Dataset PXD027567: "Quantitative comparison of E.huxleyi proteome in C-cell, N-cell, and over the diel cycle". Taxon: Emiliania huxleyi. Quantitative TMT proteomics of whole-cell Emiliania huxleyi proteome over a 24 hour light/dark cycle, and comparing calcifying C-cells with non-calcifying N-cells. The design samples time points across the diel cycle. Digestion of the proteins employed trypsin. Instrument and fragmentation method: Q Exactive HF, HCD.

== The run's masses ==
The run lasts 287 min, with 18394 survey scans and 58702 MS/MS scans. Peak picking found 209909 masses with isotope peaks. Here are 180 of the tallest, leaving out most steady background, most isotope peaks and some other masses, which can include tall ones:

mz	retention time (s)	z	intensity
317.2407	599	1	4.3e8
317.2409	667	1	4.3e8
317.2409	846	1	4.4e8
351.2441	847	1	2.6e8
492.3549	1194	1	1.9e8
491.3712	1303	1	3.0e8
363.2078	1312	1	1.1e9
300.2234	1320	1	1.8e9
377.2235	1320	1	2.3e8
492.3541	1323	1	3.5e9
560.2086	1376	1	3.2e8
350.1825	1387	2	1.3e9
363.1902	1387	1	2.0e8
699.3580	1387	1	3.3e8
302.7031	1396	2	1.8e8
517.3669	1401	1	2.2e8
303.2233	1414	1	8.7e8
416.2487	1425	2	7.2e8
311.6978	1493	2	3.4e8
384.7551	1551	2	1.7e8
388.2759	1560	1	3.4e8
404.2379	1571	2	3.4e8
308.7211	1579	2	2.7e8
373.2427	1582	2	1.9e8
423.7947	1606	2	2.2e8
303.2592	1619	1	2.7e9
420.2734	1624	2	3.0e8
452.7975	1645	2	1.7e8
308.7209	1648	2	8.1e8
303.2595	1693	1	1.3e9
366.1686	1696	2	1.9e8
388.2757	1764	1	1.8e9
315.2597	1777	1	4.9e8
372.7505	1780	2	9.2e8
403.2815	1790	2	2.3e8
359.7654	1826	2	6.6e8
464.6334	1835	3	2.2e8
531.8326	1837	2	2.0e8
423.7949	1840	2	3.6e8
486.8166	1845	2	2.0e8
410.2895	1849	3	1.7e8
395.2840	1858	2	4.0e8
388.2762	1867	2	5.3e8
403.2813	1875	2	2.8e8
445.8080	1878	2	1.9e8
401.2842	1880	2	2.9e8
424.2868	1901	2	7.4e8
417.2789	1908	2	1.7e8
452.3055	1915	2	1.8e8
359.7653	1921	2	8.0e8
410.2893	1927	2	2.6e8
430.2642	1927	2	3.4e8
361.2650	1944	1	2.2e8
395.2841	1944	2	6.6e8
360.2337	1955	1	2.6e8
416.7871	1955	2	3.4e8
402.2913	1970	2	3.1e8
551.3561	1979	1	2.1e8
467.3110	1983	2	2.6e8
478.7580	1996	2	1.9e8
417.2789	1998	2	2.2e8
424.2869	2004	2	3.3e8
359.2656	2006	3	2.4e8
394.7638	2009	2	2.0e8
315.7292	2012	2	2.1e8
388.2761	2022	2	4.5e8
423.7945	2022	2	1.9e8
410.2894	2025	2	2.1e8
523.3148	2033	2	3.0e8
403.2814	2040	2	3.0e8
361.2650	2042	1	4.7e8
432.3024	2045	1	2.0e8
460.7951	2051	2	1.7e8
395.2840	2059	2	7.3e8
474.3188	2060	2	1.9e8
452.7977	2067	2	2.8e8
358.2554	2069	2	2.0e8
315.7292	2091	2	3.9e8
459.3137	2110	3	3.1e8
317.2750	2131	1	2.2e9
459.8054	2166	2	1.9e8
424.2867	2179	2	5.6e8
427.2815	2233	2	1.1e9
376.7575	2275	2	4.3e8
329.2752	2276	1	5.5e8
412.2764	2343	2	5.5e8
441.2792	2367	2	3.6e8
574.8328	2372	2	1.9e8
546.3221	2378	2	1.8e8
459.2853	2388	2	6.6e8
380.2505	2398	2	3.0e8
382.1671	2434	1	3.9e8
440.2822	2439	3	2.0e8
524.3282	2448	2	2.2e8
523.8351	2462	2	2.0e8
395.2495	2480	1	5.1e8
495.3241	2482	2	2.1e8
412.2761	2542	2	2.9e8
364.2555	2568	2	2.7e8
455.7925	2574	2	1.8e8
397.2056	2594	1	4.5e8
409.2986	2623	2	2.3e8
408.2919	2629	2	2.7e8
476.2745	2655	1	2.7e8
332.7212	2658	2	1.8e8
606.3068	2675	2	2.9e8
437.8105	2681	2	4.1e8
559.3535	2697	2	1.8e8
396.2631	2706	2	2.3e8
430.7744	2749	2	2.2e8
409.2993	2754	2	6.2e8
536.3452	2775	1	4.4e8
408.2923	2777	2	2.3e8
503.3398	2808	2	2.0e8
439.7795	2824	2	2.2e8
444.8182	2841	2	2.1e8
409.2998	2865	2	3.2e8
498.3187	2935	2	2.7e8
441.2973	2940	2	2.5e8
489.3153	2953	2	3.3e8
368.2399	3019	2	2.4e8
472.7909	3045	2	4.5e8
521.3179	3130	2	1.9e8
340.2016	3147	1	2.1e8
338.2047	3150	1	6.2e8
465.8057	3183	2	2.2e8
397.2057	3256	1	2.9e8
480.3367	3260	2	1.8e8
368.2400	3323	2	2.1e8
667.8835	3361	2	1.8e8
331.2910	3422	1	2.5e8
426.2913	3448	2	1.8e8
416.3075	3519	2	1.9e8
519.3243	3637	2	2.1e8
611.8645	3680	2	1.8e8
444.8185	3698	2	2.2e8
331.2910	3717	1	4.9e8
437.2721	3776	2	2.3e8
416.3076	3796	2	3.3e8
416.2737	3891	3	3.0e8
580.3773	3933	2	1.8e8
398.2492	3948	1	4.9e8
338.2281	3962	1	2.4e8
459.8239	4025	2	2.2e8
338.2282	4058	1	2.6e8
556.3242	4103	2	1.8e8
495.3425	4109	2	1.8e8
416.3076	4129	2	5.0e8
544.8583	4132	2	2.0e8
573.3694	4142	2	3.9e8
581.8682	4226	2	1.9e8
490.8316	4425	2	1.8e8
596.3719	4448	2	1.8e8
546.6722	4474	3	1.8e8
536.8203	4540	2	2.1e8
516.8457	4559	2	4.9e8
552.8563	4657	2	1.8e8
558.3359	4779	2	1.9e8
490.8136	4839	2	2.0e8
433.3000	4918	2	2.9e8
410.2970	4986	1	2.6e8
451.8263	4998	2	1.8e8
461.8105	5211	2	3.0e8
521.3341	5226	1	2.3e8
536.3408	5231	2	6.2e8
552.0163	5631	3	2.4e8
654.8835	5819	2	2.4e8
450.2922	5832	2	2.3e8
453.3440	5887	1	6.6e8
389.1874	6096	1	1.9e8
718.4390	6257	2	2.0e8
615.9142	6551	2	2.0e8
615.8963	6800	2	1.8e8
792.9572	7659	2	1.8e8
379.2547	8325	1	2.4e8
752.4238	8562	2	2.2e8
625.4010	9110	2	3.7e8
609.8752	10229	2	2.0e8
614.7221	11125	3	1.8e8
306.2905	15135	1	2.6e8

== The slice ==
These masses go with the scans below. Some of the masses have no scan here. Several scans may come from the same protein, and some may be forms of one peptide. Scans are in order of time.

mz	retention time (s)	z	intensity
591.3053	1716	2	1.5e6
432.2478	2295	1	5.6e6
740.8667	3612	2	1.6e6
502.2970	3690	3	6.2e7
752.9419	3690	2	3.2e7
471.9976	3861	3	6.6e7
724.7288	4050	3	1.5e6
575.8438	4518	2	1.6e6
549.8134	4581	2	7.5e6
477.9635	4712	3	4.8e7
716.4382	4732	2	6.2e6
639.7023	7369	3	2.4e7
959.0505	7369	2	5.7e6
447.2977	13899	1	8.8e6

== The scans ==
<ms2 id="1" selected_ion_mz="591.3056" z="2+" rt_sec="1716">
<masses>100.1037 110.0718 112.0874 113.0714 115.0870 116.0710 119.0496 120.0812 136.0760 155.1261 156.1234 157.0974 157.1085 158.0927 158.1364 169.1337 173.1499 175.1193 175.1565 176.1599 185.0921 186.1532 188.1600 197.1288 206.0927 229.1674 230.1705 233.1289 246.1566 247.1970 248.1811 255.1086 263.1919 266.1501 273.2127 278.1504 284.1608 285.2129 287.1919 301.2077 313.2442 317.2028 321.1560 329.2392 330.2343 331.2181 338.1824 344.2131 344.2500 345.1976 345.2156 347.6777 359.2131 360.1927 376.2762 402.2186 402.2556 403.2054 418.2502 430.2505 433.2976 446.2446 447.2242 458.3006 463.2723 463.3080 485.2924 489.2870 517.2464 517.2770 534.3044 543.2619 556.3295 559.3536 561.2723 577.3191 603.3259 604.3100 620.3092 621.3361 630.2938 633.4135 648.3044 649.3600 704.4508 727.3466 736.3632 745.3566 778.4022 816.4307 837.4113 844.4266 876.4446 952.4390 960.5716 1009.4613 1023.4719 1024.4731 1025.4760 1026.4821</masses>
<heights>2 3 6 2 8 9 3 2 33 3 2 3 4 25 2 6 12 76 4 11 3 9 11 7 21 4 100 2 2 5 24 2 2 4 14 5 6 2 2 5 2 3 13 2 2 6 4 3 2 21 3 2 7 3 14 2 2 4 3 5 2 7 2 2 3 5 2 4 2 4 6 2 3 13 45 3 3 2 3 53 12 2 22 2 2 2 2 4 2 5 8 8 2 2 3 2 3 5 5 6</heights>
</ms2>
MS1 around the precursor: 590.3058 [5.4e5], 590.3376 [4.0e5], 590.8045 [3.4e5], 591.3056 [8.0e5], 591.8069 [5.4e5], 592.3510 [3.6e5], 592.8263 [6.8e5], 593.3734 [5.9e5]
Ions assigned:
- 175.1193: y1 +R
- 338.1824: y2 +Y
- 534.3044: y4 +PV
- 621.3361: y5 +S
- 736.3632: y6 +D
- 837.4113: y7 +T
- 345.1976: b1 +[+229.1629]-D
- 446.2446: b2 +T
- 561.2723: b3 +D
- 648.3044: b4 +S
- 745.3566: b5 +P
- 844.4266: b6 +V
- 157.1085: y1-H2O
- 158.0927: y1-NH3
- 321.1560: y2-NH3
- 517.2770: y4-NH3
- 603.3259: y5-H2O
- 604.3100: y5-NH3
- 543.2619: b3-H2O
- 630.2938: b4-H2O
- 727.3466: b5-H2O
- 317.2028: a1
- 418.2502: a2
- 620.3092: a4
- 816.4307: a6
- 157.0974: internal SP-CO
- 169.1337: internal PV-CO
- 185.0921: internal SP
- 197.1288: internal PV
- 266.1501: internal SPV-H2O
- 284.1608: internal SPV
- 360.1927: internal PVY
- 447.2242: internal SPVY
- 112.0874: immonium R-NH3
- 136.0760: immonium Y
- 230.1705: cleaved tag
Best match: [+229.1629]-DTDSPVYR
Match confidence: confident, 99%
Protein: Protein kinase domain-containing protein (EMIHUDRAFT_121080, R1BE51)

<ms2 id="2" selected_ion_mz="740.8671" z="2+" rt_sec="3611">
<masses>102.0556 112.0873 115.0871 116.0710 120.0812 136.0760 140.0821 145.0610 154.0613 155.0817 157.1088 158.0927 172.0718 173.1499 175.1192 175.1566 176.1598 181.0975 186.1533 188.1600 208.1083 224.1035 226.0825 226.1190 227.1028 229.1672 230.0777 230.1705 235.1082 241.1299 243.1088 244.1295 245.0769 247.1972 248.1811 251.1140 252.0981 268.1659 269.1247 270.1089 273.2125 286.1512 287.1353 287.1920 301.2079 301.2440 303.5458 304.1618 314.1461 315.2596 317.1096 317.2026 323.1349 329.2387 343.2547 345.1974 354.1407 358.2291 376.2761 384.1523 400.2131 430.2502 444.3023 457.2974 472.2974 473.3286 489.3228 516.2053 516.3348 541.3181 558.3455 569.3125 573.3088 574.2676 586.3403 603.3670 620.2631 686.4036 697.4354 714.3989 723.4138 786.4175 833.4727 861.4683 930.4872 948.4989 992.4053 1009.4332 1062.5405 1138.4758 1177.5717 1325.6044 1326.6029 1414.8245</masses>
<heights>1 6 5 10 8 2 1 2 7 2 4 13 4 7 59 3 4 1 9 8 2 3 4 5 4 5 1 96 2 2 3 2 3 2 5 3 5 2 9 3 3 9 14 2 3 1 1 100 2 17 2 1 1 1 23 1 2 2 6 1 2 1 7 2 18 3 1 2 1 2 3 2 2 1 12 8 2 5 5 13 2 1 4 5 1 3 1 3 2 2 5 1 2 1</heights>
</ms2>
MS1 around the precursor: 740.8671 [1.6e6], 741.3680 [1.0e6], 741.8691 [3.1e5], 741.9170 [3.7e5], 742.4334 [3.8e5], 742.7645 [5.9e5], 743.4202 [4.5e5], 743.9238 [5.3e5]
Ions assigned:
- 175.1192: y1 +R
- 304.1618: y2 +E
- 620.2631: y6
- 1009.4332: y9 +NQF
- 1138.4758: y10 +E
- 343.2547: b1 +[+229.1629]-L
- 472.2974: b2 +E
- 586.3403: b3 +N
- 714.3989: b4 +Q
- 861.4683: b5 +F
- 948.4989: b6 +S
- 1062.5405: b8 +GG
- 1177.5717: b9 +D
- 157.1088: y1-H2O
- 158.0927: y1-NH3
- 286.1512: y2-H2O
- 287.1353: y2-NH3
- 516.2053: y5-NH3
- 992.4053: y9-NH3
- 569.3125: b3-NH3
- 930.4872: b6-H2O
- 315.2596: a1
- 444.3023: a2
- 558.3455: a3
- 686.4036: a4
- 833.4727: a5
- 145.0610: internal SG
- 230.0777: internal GGD
- 235.1082: internal FS
- 243.1088: internal NQ
- 245.0769: internal DE
- 317.1096: internal SGGD
- 102.0556: immonium E
- 112.0873: immonium R-NH3
- 120.0812: immonium F
- 230.1705: cleaved tag
Best match: [+229.1629]-LENQFSGGDER
Match confidence: confident, 99%
Protein: Thioredoxin domain-containing protein (EHUX00137_LOCUS44058, A0A7S3X395)

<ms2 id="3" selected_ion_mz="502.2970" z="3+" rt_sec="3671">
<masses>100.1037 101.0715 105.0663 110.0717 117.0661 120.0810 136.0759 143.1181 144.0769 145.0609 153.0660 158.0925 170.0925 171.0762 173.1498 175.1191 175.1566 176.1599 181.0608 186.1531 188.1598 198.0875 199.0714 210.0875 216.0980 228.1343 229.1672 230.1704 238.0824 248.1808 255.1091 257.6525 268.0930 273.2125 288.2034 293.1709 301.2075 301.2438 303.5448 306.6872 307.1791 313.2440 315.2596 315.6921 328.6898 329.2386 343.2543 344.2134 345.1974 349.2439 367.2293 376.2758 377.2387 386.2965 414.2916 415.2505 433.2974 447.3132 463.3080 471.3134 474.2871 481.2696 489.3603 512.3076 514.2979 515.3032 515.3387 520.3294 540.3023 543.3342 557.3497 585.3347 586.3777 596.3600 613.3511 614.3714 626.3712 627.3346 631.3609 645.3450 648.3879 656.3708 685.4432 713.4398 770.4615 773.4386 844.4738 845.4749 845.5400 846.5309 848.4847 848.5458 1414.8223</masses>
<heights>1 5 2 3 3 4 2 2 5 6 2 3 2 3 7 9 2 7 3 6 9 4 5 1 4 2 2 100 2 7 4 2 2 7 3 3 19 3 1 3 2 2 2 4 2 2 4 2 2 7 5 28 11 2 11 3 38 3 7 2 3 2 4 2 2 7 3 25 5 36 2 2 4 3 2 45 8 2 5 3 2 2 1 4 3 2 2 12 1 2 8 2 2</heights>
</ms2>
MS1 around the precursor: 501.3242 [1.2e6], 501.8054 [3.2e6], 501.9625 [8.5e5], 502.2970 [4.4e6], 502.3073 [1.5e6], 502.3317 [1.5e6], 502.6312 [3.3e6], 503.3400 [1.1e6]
Ions assigned:
- 376.2758: y1 +K[+229.1629]
- 433.2974: y2 +G
- 520.3294: y3 +S
- 648.3879: y4 +Q
- 301.2075: b1 +[+229.1629]-A
- 414.2916: b2 +I
- 543.3342: b3 +E
- 614.3714: b4 +A
- 713.4398: b5 +V
- 770.4615: b6 +G
- 631.3609: y4-NH3
- 315.6921: y4-H2O++
- 596.3600: b4-H2O
- 273.2125: a1
- 386.2965: a2
- 515.3387: a3
- 586.3777: a4
- 685.4432: a5
- 228.1343: internal AVG
- 101.0715: immonium Q
- 230.1704: cleaved tag
Best match: [+229.1629]-AIEAVGSQSGK[+229.1629]
Match confidence: confident, 99%
Protein: Peptidyl-prolyl cis-trans isomerase (EMIHUDRAFT_369290, R1EAT3)

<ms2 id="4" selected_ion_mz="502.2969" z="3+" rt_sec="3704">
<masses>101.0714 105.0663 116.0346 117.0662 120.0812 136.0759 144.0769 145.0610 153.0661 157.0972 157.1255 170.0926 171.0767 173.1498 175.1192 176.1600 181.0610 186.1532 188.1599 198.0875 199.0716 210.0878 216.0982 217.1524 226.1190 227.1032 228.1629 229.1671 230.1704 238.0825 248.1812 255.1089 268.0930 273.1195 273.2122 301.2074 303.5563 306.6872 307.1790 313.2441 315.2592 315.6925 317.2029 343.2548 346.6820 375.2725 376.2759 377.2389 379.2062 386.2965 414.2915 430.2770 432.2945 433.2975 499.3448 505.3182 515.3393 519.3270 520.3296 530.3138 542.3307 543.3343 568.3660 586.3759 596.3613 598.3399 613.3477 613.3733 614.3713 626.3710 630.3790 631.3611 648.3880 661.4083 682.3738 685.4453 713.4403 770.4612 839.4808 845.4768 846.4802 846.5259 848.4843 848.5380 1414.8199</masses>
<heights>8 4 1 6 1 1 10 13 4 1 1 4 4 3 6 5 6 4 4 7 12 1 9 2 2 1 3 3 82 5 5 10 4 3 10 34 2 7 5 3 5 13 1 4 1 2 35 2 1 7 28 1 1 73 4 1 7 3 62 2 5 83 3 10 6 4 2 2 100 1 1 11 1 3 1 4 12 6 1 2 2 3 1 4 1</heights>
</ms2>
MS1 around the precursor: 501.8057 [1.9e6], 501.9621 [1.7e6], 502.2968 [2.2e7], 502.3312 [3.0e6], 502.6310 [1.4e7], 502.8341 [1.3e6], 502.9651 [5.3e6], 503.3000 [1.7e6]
The same precursor as scan 3. Shared peaks include scan 3's b3, b4, b5, b6, y1, y2, y3 and y4.
Ions assigned:
- 376.2759: y1 +K[+229.1629]
- 433.2975: y2 +G
- 217.1524: y2++
- 520.3296: y3 +S
- 648.3880: y4 +Q
- 301.2074: b1 +[+229.1629]-A
- 414.2915: b2 +I
- 543.3343: b3 +E
- 614.3713: b4 +A
- 713.4403: b5 +V
- 770.4612: b6 +G
- 630.3790: y4-H2O
- 631.3611: y4-NH3
- 315.6925: y4-H2O++
- 596.3613: b4-H2O
- 839.4808: b7-H2O
- 273.2122: a1
- 386.2965: a2
- 515.3393: a3
- 586.3759: a4
- 685.4453: a5
- 117.0662: internal GS-CO
- 145.0610: internal GS
- 157.0972: internal VG
- 198.0875: internal SQ-H2O
- 216.0982: internal SQ
- 255.1089: internal GSQ-H2O
- 273.1195: internal GSQ
- 101.0714: immonium Q
- 230.1704: cleaved tag
Best match: [+229.1629]-AIEAVGSQSGK[+229.1629]
Match confidence: confident, 99%
Protein: Peptidyl-prolyl cis-trans isomerase (EMIHUDRAFT_369290, R1EAT3)

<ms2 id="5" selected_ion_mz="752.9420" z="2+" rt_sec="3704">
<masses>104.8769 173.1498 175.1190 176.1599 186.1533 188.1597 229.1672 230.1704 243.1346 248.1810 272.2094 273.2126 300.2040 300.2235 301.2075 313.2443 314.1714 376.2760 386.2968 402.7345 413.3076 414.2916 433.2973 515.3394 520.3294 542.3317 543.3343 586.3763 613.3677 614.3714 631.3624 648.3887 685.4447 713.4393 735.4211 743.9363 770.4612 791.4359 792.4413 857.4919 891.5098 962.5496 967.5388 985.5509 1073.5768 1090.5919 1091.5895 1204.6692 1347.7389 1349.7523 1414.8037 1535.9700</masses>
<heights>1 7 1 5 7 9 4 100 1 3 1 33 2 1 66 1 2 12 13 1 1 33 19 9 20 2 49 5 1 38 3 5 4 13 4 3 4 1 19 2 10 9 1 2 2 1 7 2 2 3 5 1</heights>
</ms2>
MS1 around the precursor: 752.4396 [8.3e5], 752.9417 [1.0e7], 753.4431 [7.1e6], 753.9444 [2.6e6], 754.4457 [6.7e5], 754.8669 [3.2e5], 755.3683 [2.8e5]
The same neutral mass as scan 3, in a different charge state. Shared peaks include scan 3's b3, b4, b5, b6, y1, y2, y3 and y4.
Ions assigned:
- 376.2760: y1 +K[+229.1629]
- 433.2973: y2 +G
- 520.3294: y3 +S
- 648.3887: y4 +Q
- 735.4211: y5 +S
- 792.4413: y6 +G
- 891.5098: y7 +V
- 962.5496: y8 +A
- 1091.5895: y9 +E
- 1204.6692: y10 +I
- 301.2075: b1 +[+229.1629]-A
- 414.2916: b2 +I
- 543.3343: b3 +E
- 614.3714: b4 +A
- 713.4393: b5 +V
- 770.4612: b6 +G
- 857.4919: b7 +S
- 985.5509: b8 +Q
- 631.3624: y4-NH3
- 1073.5768: y9-H2O
- 967.5388: b8-H2O
- 273.2126: a1
- 386.2968: a2
- 515.3394: a3
- 586.3763: a4
- 685.4447: a5
- 743.9363: precursor-H2O++
- 243.1346: internal IE
- 314.1714: internal IEA
- 230.1704: cleaved tag
Best match: [+229.1629]-AIEAVGSQSGK[+229.1629]
Match confidence: confident, 99%
Protein: Peptidyl-prolyl cis-trans isomerase (EMIHUDRAFT_369290, R1EAT3)

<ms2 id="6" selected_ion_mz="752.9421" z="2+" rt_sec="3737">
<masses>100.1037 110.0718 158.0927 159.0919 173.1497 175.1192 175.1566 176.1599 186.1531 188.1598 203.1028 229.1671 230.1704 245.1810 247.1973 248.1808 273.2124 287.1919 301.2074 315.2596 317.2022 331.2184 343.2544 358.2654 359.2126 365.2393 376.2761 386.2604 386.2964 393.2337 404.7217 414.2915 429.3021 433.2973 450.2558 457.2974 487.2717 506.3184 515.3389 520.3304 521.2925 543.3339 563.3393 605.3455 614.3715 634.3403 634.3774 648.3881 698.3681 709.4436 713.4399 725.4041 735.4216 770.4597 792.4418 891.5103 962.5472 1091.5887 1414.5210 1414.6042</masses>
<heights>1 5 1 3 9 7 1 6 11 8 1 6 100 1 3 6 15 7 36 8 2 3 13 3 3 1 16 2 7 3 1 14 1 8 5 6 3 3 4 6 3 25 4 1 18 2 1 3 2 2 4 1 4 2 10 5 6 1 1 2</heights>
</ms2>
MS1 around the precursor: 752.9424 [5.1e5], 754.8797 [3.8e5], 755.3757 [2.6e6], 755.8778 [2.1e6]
Same precursor as scan 5. Recurring here: scan 5's y2, y3, y4, y5, y6, y7, y8 and y9.
Ions assigned:
- 376.2761: y1 +K[+229.1629]
- 433.2973: y2 +G
- 520.3304: y3 +S
- 648.3881: y4 +Q
- 735.4216: y5 +S
- 792.4418: y6 +G
- 891.5103: y7 +V
- 962.5472: y8 +A
- 1091.5887: y9 +E
- 301.2074: b1 +[+229.1629]-A
- 414.2915: b2 +I
- 543.3339: b3 +E
- 614.3715: b4 +A
- 713.4399: b5 +V
- 770.4597: b6 +G
- 358.2654: y1-H2O
- 359.2126: y5-H2O++
- 273.2124: a1
- 386.2964: a2
- 515.3389: a3
- 230.1704: cleaved tag
Best match: [+229.1629]-AIEAVGSQSGK[+229.1629]
Match confidence: confident, 99%
Protein: Peptidyl-prolyl cis-trans isomerase (EMIHUDRAFT_369290, R1EAT3)

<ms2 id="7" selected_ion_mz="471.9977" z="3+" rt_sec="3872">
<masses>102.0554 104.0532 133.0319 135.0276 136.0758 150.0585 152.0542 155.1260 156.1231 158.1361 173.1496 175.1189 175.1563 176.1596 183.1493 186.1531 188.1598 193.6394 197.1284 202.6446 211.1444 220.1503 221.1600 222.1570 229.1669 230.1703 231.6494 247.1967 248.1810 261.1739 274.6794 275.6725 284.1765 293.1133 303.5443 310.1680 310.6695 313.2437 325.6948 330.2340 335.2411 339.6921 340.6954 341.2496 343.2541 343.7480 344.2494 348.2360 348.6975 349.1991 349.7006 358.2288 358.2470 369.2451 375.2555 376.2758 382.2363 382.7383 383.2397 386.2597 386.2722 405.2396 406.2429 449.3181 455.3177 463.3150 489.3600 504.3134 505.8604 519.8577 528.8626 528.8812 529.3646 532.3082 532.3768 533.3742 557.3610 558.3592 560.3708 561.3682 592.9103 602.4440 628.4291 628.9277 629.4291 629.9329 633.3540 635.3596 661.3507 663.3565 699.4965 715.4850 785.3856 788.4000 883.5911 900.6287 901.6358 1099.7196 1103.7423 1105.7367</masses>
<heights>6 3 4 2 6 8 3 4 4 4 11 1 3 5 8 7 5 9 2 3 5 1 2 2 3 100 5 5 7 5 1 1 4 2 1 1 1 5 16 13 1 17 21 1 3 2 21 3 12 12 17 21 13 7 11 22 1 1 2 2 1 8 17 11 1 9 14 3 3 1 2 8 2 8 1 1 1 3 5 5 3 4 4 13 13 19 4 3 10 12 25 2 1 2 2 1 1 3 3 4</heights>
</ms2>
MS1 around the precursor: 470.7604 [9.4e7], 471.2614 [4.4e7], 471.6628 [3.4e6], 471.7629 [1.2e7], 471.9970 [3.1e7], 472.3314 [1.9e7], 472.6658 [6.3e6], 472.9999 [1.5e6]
Ions assigned:
- 376.2758: y1 +K[+229.1629]
- 489.3600: y2 +L
- 602.4440: y3 +I
- 699.4965: y4 +P
- 715.4850: b3 +[+229.1629]-K[+229.1629]GA
- 358.2470: b3++
- 463.3150: b5++ +PI
- 519.8577: b6++ +L
- 230.1703: cleaved tag
Best match: [+229.1629]-K[+229.1629]GAPILK[+229.1629]
Match confidence: doubtful, 30%
Protein: Uncharacterized protein (EMIHUDRAFT_242472, R1E9Z3), if the peptide is right

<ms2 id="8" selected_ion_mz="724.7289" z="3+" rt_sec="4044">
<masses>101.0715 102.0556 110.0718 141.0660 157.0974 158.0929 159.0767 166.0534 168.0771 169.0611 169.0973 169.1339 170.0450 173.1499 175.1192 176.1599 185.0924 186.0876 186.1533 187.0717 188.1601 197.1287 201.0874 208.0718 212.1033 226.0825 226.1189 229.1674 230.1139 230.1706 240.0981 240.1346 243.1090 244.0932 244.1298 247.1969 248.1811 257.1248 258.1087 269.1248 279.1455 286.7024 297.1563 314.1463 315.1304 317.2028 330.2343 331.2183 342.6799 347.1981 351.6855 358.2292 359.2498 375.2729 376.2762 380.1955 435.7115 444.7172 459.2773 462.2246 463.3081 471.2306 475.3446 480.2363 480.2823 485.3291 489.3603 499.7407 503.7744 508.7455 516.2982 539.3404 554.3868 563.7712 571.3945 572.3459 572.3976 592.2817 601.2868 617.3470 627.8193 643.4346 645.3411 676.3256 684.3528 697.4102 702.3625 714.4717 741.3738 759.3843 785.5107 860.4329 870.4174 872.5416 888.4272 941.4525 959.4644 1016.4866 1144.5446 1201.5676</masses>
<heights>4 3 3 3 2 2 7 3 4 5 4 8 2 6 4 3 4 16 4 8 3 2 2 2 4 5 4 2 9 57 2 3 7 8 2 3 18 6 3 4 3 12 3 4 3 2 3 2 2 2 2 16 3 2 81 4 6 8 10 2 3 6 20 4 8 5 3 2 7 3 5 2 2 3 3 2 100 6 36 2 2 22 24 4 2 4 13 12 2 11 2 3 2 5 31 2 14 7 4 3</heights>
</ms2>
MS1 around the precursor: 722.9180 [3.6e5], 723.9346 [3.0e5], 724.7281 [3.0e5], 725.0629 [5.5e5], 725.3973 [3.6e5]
Ions assigned:
- 376.2762: y1 +K[+229.1629]
- 475.3446: y2 +V
- 572.3976: y3 +P
- 286.7024: y3++
- 643.4346: y4 +A
- 714.4717: y5 +A
- 785.5107: y6 +A
- 872.5416: y7 +S
- 358.2292: b1 +[+229.1629]-Q
- 459.2773: b2 +T
- 516.2982: b3 +G
- 645.3411: b4 +E
- 702.3625: b5 +G
- 759.3843: b6 +G
- 888.4272: b7 +E
- 959.4644: b8 +A
- 1016.4866: b9 +G
- 1144.5446: b10 +Q
- 1201.5676: b11 +G
- 359.2498: y1-NH3
- 554.3868: y3-H2O
- 684.3528: b5-H2O
- 741.3738: b6-H2O
- 870.4174: b7-H2O
- 941.4525: b8-H2O
- 330.2343: a1
- 617.3470: a4
- 860.4329: a7
- 141.0660: internal TG-H2O
- 157.0974: internal GV
- 158.0929: internal GQ-CO
- 159.0767: internal TG
- 169.0611: internal GE-H2O
- 169.0973: internal AP
- 169.1339: internal PV-CO
- 186.0876: internal GQ
- 187.0717: internal GE
- 197.1287: internal PV
- 201.0874: internal EA
- 212.1033: internal SAA-H2O
- 226.0825: internal GEG-H2O
- 226.1189: internal GVS-H2O
- 230.1139: internal SAA
- 240.0981: internal GEA-H2O
- 240.1346: internal AAP
- 243.1090: internal GQG
- 244.0932: internal GEG
- 244.1298: internal GVS
- 257.1248: internal AGQ
- 258.1087: internal GEA
- 314.1463: internal AGQG
- 315.1304: internal GGEA
- 101.0715: immonium Q
- 102.0556: immonium E
- 230.1706: cleaved tag
Best match: [+229.1629]-QTGEGGEAGQGVSAAAPVK[+229.1629]
Match confidence: confident, 99%
Protein: Thioredoxin domain-containing protein (EHUX00137_LOCUS44058, A0A7S3X395)

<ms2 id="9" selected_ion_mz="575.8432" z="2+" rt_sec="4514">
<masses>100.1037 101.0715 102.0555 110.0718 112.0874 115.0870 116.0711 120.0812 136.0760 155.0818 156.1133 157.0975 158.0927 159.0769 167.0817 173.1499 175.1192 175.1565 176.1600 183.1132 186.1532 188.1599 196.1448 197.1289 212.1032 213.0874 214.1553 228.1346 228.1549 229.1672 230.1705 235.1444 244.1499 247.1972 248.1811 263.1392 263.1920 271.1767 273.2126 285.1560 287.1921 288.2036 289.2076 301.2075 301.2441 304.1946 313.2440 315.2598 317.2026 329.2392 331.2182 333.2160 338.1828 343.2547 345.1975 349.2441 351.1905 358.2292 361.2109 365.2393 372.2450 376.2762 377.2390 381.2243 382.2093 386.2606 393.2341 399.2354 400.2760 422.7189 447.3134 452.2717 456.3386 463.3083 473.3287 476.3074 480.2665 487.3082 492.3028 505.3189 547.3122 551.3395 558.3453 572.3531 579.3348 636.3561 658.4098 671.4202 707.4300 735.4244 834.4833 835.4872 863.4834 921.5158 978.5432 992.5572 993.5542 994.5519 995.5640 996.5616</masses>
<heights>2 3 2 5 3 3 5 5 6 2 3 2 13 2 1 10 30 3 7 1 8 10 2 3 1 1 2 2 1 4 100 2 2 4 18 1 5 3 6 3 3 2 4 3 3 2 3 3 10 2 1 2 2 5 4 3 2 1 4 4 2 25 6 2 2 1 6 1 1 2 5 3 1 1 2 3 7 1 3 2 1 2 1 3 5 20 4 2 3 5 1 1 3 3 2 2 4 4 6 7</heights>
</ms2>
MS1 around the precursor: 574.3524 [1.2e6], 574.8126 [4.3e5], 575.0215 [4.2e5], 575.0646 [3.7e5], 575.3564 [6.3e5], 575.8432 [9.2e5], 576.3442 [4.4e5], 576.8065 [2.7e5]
Ions assigned:
- 175.1192: y1 +R
- 288.2036: y2 +I
- 572.3531: y5 +GVQ
- 671.4202: y6 +V
- 834.4833: y7 +Y
- 317.2026: b1 +[+229.1629]-S
- 480.2665: b2 +Y
- 579.3348: b3 +V
- 636.3561: b4 +G
- 735.4244: b5 +V
- 863.4834: b6 +Q
- 158.0927: y1-NH3
- 271.1767: y2-NH3
- 399.2354: y3-NH3
- 289.2076: a1
- 452.2717: a2
- 551.3395: a3
- 707.4300: a5
- 835.4872: a6
- 285.1560: internal GVQ
- 101.0715: immonium Q
- 112.0874: immonium R-NH3
- 136.0760: immonium Y
- 230.1705: cleaved tag
Best match: [+229.1629]-SYVGVQIR
Match confidence: confident, 99%
Protein: Thioredoxin domain-containing protein (EHUX00137_LOCUS44058, A0A7S3X395)

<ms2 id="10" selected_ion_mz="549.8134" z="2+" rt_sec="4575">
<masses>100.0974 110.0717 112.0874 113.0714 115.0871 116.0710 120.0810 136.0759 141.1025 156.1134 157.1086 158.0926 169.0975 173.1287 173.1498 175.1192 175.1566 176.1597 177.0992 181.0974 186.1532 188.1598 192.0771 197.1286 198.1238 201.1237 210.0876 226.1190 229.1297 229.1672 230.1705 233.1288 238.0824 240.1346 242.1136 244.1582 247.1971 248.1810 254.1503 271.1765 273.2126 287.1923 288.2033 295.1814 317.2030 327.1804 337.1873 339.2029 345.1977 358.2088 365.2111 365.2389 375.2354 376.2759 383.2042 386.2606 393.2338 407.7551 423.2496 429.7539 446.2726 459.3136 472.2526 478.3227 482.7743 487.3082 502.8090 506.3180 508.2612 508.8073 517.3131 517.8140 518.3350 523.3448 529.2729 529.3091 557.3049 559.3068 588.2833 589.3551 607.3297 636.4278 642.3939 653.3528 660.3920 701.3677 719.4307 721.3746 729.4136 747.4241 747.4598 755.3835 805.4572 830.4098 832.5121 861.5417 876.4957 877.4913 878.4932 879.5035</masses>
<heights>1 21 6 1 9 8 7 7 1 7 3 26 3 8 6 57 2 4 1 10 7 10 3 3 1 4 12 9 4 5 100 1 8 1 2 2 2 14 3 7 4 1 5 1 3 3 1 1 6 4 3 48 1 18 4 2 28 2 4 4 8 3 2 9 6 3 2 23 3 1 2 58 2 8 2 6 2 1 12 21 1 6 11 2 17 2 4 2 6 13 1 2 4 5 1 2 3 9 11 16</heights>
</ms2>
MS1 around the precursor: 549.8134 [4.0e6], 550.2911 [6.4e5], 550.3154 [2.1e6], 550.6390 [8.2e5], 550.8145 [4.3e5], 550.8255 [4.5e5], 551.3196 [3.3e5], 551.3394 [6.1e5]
Ions assigned: no assignments
Best match: unknown

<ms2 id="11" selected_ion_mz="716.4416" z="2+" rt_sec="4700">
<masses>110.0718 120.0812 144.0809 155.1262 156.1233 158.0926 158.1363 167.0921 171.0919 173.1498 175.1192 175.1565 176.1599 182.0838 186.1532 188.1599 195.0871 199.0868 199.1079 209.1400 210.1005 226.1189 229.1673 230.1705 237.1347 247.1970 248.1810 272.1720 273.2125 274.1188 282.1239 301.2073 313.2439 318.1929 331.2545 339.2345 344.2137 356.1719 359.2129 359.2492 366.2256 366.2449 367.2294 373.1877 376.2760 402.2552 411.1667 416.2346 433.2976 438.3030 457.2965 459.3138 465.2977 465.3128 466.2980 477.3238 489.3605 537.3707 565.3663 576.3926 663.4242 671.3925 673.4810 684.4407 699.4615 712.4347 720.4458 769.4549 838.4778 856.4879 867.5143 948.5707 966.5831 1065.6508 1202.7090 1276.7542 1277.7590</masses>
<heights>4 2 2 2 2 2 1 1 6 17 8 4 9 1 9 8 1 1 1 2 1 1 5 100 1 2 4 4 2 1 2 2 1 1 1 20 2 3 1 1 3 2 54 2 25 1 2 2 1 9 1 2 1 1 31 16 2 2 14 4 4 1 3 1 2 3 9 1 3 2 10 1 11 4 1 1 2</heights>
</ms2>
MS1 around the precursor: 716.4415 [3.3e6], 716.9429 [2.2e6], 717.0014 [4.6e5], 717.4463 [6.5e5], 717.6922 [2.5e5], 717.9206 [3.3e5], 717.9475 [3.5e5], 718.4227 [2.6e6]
Ions assigned:
- 376.2760: y1 +K[+229.1629]
- 477.3238: y2 +T
- 576.3926: y3 +V
- 663.4242: y4 +S
- 720.4458: y5 +G
- 867.5143: y6 +F
- 966.5831: y7 +V
- 1065.6508: y8 +V
- 367.2294: b1 +[+229.1629]-H
- 466.2980: b2 +V
- 565.3663: b3 +V
- 712.4347: b4 +F
- 769.4549: b5 +G
- 856.4879: b6 +S
- 359.2492: y1-NH3
- 459.3138: y2-H2O
- 948.5707: y7-H2O
- 838.4778: b6-H2O
- 339.2345: a1
- 438.3030: a2
- 537.3707: a3
- 684.4407: a4
- 110.0718: immonium H
- 120.0812: immonium F
- 230.1705: cleaved tag
Best match: [+229.1629]-HVVFGSVTK[+229.1629]
Match confidence: confident, 99%
Protein: Peptidyl-prolyl cis-trans isomerase (EMIHUDRAFT_369290, R1EAT3)

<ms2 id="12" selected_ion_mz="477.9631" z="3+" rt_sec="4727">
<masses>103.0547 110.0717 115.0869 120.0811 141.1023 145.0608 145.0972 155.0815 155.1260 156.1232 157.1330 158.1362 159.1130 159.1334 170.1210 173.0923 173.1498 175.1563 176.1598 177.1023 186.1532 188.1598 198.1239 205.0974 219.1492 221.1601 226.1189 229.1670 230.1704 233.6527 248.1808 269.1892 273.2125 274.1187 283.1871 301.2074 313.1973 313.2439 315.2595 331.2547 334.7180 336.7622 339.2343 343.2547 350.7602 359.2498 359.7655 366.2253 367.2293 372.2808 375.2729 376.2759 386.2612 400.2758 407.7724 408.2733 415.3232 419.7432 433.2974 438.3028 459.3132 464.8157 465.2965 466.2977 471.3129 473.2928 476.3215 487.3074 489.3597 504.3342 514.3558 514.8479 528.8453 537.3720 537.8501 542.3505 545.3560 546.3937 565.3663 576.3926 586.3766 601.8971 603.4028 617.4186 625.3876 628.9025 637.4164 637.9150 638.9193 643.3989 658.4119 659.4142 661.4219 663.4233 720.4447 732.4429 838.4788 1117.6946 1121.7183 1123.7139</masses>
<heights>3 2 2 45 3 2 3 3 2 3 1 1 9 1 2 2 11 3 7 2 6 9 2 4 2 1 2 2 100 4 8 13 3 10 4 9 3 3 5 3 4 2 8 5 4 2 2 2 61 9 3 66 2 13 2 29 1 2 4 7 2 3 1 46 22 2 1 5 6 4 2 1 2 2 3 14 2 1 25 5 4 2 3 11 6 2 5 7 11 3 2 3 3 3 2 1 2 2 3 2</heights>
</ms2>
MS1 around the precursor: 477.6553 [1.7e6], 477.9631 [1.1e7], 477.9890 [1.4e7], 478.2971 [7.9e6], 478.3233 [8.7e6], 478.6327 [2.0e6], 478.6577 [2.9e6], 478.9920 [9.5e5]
The same neutral mass as scan 11, in a different charge state and at about the same time. The peaks in common include scan 11's b1, b2, b3, y1, y3, y4 and y5.
Ions assigned:
- 376.2759: y1 +K[+229.1629]
- 576.3926: y3 +VT
- 663.4233: y4 +S
- 720.4447: y5 +G
- 367.2293: b1 +[+229.1629]-H
- 466.2977: b2 +V
- 233.6527: b2++
- 565.3663: b3 +V
- 283.1871: b3++
- 359.2498: y1-NH3
- 459.3132: y2-H2O
- 838.4788: b6-H2O
- 419.7432: b6-H2O++
- 339.2343: a1
- 438.3028: a2
- 537.3720: a3
- 110.0717: immonium H
- 120.0811: immonium F
- 230.1704: cleaved tag
Best match: [+229.1629]-HVVFGSVTK[+229.1629]
Match confidence: confident, 99%
Protein: Peptidyl-prolyl cis-trans isomerase (EMIHUDRAFT_369290, R1EAT3)

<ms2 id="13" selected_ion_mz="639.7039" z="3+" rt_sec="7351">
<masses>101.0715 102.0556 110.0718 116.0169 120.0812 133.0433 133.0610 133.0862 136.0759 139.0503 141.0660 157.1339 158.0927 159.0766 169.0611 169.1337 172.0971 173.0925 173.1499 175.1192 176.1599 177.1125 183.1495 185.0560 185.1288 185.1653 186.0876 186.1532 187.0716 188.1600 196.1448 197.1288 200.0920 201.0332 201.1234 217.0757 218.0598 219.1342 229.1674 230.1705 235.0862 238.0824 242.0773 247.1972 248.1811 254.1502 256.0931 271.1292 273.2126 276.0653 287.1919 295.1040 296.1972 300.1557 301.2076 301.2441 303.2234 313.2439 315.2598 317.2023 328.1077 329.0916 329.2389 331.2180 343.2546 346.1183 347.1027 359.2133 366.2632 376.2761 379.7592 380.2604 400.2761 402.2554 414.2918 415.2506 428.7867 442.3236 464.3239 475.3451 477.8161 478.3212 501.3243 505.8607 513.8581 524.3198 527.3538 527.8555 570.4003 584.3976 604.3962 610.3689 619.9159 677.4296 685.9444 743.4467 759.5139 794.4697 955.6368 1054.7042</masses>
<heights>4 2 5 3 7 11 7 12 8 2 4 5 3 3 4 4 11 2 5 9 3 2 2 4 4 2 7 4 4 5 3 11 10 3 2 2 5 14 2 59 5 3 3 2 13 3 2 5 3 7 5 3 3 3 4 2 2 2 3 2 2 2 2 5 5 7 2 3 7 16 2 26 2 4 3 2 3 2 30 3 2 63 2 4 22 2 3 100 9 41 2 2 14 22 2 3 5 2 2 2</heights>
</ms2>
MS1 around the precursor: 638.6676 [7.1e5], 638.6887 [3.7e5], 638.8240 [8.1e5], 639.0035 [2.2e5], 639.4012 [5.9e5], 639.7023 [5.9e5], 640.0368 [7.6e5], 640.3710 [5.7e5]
Ions assigned:
- 219.1342: y2 +IS
- 331.2180: b1 +[+229.1629]-T
- 402.2554: b2 +A
- 759.5139: b3 +K[+229.1629]
- 380.2604: b3++
- 428.7867: b4++ +P
- 955.6368: b5 +V
- 478.3212: b5++
- 1054.7042: b6 +V
- 527.8555: b6++
- 584.3976: b7++ +I
- 619.9159: b8++ +A
- 677.4296: b9++ +D
- 201.1234: y2-H2O
- 303.2234: a1
- 157.1339: internal IA-CO
- 158.0927: internal GQ-CO
- 159.0766: internal AD-CO
- 169.1337: internal PV-CO
- 185.1288: internal IA
- 186.0876: internal GQ
- 187.0716: internal AD
- 197.1288: internal PV
- 218.0598: internal C[+57.0215]G
- 276.0653: internal DC[+57.0215]
- 296.1972: internal PVV
- 300.1557: internal IAD
- 346.1183: internal C[+57.0215]GQ
- 347.1027: internal ADC[+57.0215]
- 101.0715: immonium Q
- 133.0433: immonium C(cam)
- 230.1705: cleaved tag
Best match: [+229.1629]-TAK[+229.1629]PVVIADC[+57.0215]GQIS
Match confidence: confident, 99%
Protein: Peptidyl-prolyl cis-trans isomerase (EMIHUDRAFT_369290, R1EAT3)

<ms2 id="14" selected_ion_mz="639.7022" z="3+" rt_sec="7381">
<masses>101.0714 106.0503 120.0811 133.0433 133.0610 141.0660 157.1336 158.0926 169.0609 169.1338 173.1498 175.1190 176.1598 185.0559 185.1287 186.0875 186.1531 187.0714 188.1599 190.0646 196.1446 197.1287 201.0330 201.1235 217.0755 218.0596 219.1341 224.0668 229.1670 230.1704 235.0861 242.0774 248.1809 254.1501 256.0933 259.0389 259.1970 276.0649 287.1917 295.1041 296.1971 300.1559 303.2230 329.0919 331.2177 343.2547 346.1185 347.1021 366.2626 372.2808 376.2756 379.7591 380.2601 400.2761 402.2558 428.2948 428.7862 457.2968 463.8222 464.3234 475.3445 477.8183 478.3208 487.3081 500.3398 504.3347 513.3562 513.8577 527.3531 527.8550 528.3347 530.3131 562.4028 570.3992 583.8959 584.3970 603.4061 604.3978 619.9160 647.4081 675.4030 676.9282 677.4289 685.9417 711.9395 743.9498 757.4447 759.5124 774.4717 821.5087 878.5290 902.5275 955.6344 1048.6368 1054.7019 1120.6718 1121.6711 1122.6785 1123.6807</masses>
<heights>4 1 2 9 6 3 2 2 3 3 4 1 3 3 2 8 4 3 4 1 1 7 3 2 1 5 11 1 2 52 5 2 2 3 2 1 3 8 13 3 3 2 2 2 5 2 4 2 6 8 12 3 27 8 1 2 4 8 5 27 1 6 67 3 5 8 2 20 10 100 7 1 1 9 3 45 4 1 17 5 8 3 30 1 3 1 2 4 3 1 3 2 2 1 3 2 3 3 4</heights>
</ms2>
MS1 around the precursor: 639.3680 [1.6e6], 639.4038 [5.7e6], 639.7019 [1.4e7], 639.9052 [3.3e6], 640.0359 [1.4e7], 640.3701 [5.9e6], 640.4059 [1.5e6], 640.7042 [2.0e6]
Same precursor as scan 13. The peaks in common include scan 13's b5, b5++, b6, b6++, b7++, b8++, b9++ and y2.
Ions assigned:
- 106.0503: y1 +S
- 219.1341: y2 +I
- 331.2177: b1 +[+229.1629]-T
- 402.2558: b2 +A
- 759.5124: b3 +K[+229.1629]
- 380.2601: b3++
- 428.7862: b4++ +P
- 955.6344: b5 +V
- 478.3208: b5++
- 1054.7019: b6 +V
- 527.8550: b6++
- 584.3970: b7++ +I
- 619.9160: b8++ +A
- 677.4289: b9++ +D
- 757.4447: b10++ +C[+57.0215]
- 201.1235: y2-H2O
- 303.2230: a1
- 157.1336: internal IA-CO
- 158.0926: internal GQ-CO
- 169.1338: internal PV-CO
- 185.1287: internal IA
- 186.0875: internal GQ
- 187.0714: internal AD
- 190.0646: internal C[+57.0215]G-CO
- 197.1287: internal PV
- 218.0596: internal C[+57.0215]G
- 276.0649: internal DC[+57.0215]
- 296.1971: internal PVV
- 300.1559: internal IAD
- 346.1185: internal C[+57.0215]GQ
- 347.1021: internal ADC[+57.0215]
- 101.0714: immonium Q
- 133.0433: immonium C(cam)
- 230.1704: cleaved tag
Best match: [+229.1629]-TAK[+229.1629]PVVIADC[+57.0215]GQIS
Match confidence: confident, 99%
Protein: Peptidyl-prolyl cis-trans isomerase (EMIHUDRAFT_369290, R1EAT3)

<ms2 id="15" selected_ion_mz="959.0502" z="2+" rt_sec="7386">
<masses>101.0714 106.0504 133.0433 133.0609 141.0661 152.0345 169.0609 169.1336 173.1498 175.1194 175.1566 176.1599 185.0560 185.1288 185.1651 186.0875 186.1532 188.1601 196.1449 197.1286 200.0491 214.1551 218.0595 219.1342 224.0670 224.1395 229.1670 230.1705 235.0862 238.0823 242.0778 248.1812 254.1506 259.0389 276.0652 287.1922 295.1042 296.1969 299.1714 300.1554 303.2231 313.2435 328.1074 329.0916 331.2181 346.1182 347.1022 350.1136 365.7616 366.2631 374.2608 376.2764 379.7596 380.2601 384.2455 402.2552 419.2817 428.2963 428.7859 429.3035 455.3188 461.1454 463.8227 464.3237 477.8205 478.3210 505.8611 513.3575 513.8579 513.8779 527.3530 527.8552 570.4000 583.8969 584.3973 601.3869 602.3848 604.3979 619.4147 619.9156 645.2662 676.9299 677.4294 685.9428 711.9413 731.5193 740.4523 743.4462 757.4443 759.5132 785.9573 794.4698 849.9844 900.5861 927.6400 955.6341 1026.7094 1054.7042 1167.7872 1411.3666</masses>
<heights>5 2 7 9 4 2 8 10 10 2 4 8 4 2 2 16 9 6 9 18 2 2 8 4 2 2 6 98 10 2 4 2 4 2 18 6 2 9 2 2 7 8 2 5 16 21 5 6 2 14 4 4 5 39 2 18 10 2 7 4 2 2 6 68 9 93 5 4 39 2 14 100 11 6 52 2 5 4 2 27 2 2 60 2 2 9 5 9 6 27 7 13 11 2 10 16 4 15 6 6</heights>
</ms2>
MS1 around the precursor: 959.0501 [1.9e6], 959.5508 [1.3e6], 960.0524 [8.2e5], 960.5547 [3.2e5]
The same neutral mass as scan 14, in a different charge state and at about the same time. The peaks in common include scan 14's b5, b6, b7++, b8++, b9++, b10++, y1 and y2.
Ions assigned:
- 106.0504: y1 +S
- 219.1342: y2 +I
- 331.2181: b1 +[+229.1629]-T
- 402.2552: b2 +A
- 759.5132: b3 +K[+229.1629]
- 955.6341: b5 +PV
- 1054.7042: b6 +V
- 1167.7872: b7 +I
- 584.3973: b7++
- 619.9156: b8++ +A
- 677.4294: b9++ +D
- 757.4443: b10++ +C[+57.0215]
- 785.9573: b11++ +G
- 849.9844: b12++ +Q
- 384.2455: b2-H2O
- 303.2231: a1
- 374.2608: a2
- 731.5193: a3
- 927.6400: a5
- 1026.7094: a6
- 296.1969: internal PVV
- 299.1714: internal GQI
- 300.1554: internal IAD
- 346.1182: internal C[+57.0215]GQ
- 347.1022: internal ADC[+57.0215]
- 461.1454: internal DC[+57.0215]GQ
- 101.0714: immonium Q
- 133.0433: immonium C(cam)
- 230.1705: cleaved tag
Best match: [+229.1629]-TAK[+229.1629]PVVIADC[+57.0215]GQIS
Match confidence: confident, 99%
Protein: Peptidyl-prolyl cis-trans isomerase (EMIHUDRAFT_369290, R1EAT3)

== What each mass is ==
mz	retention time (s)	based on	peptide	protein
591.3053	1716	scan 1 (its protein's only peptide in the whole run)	[+229.1629]-DTDSPVYR	Protein kinase domain-containing protein (R1BE51) (rests on one peptide)
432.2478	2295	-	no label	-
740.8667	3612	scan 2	[+229.1629]-LENQFSGGDER	Thioredoxin domain-containing protein (A0A7S3X395)
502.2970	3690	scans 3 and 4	[+229.1629]-AIEAVGSQSGK[+229.1629]	Peptidyl-prolyl cis-trans isomerase (R1EAT3)
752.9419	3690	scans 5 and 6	[+229.1629]-AIEAVGSQSGK[+229.1629]	Peptidyl-prolyl cis-trans isomerase (R1EAT3)
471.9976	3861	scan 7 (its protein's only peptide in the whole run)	[+229.1629]-K[+229.1629]GAPILK[+229.1629] (only a guess)	Uncharacterized protein (R1E9Z3), if the peptide is right (rests on one peptide)
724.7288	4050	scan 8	[+229.1629]-QTGEGGEAGQGVSAAAPVK[+229.1629]	Thioredoxin domain-containing protein (A0A7S3X395)
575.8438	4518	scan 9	[+229.1629]-SYVGVQIR	Thioredoxin domain-containing protein (A0A7S3X395)
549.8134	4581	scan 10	no label	-
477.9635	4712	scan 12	[+229.1629]-HVVFGSVTK[+229.1629]	Peptidyl-prolyl cis-trans isomerase (R1EAT3)
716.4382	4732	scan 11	[+229.1629]-HVVFGSVTK[+229.1629]	Peptidyl-prolyl cis-trans isomerase (R1EAT3)
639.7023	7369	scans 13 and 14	[+229.1629]-TAK[+229.1629]PVVIADC[+57.0215]GQIS	Peptidyl-prolyl cis-trans isomerase (R1EAT3)
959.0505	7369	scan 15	[+229.1629]-TAK[+229.1629]PVVIADC[+57.0215]GQIS	Peptidyl-prolyl cis-trans isomerase (R1EAT3)
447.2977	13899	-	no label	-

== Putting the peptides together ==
- Scans 2, 8 and 9: 3 peptides of Thioredoxin domain-containing protein (EHUX00137_LOCUS44058, A0A7S3X395). These scans cover residues 88-95, 108-118 and 254-272 of its 668 residues.
- Scans 3, 4, 5, 6, 11, 12, 13, 14 and 15: 3 peptides of Peptidyl-prolyl cis-trans isomerase (EMIHUDRAFT_369290, R1EAT3). These scans cover residues 125-133 and 140-164 of its 164 residues.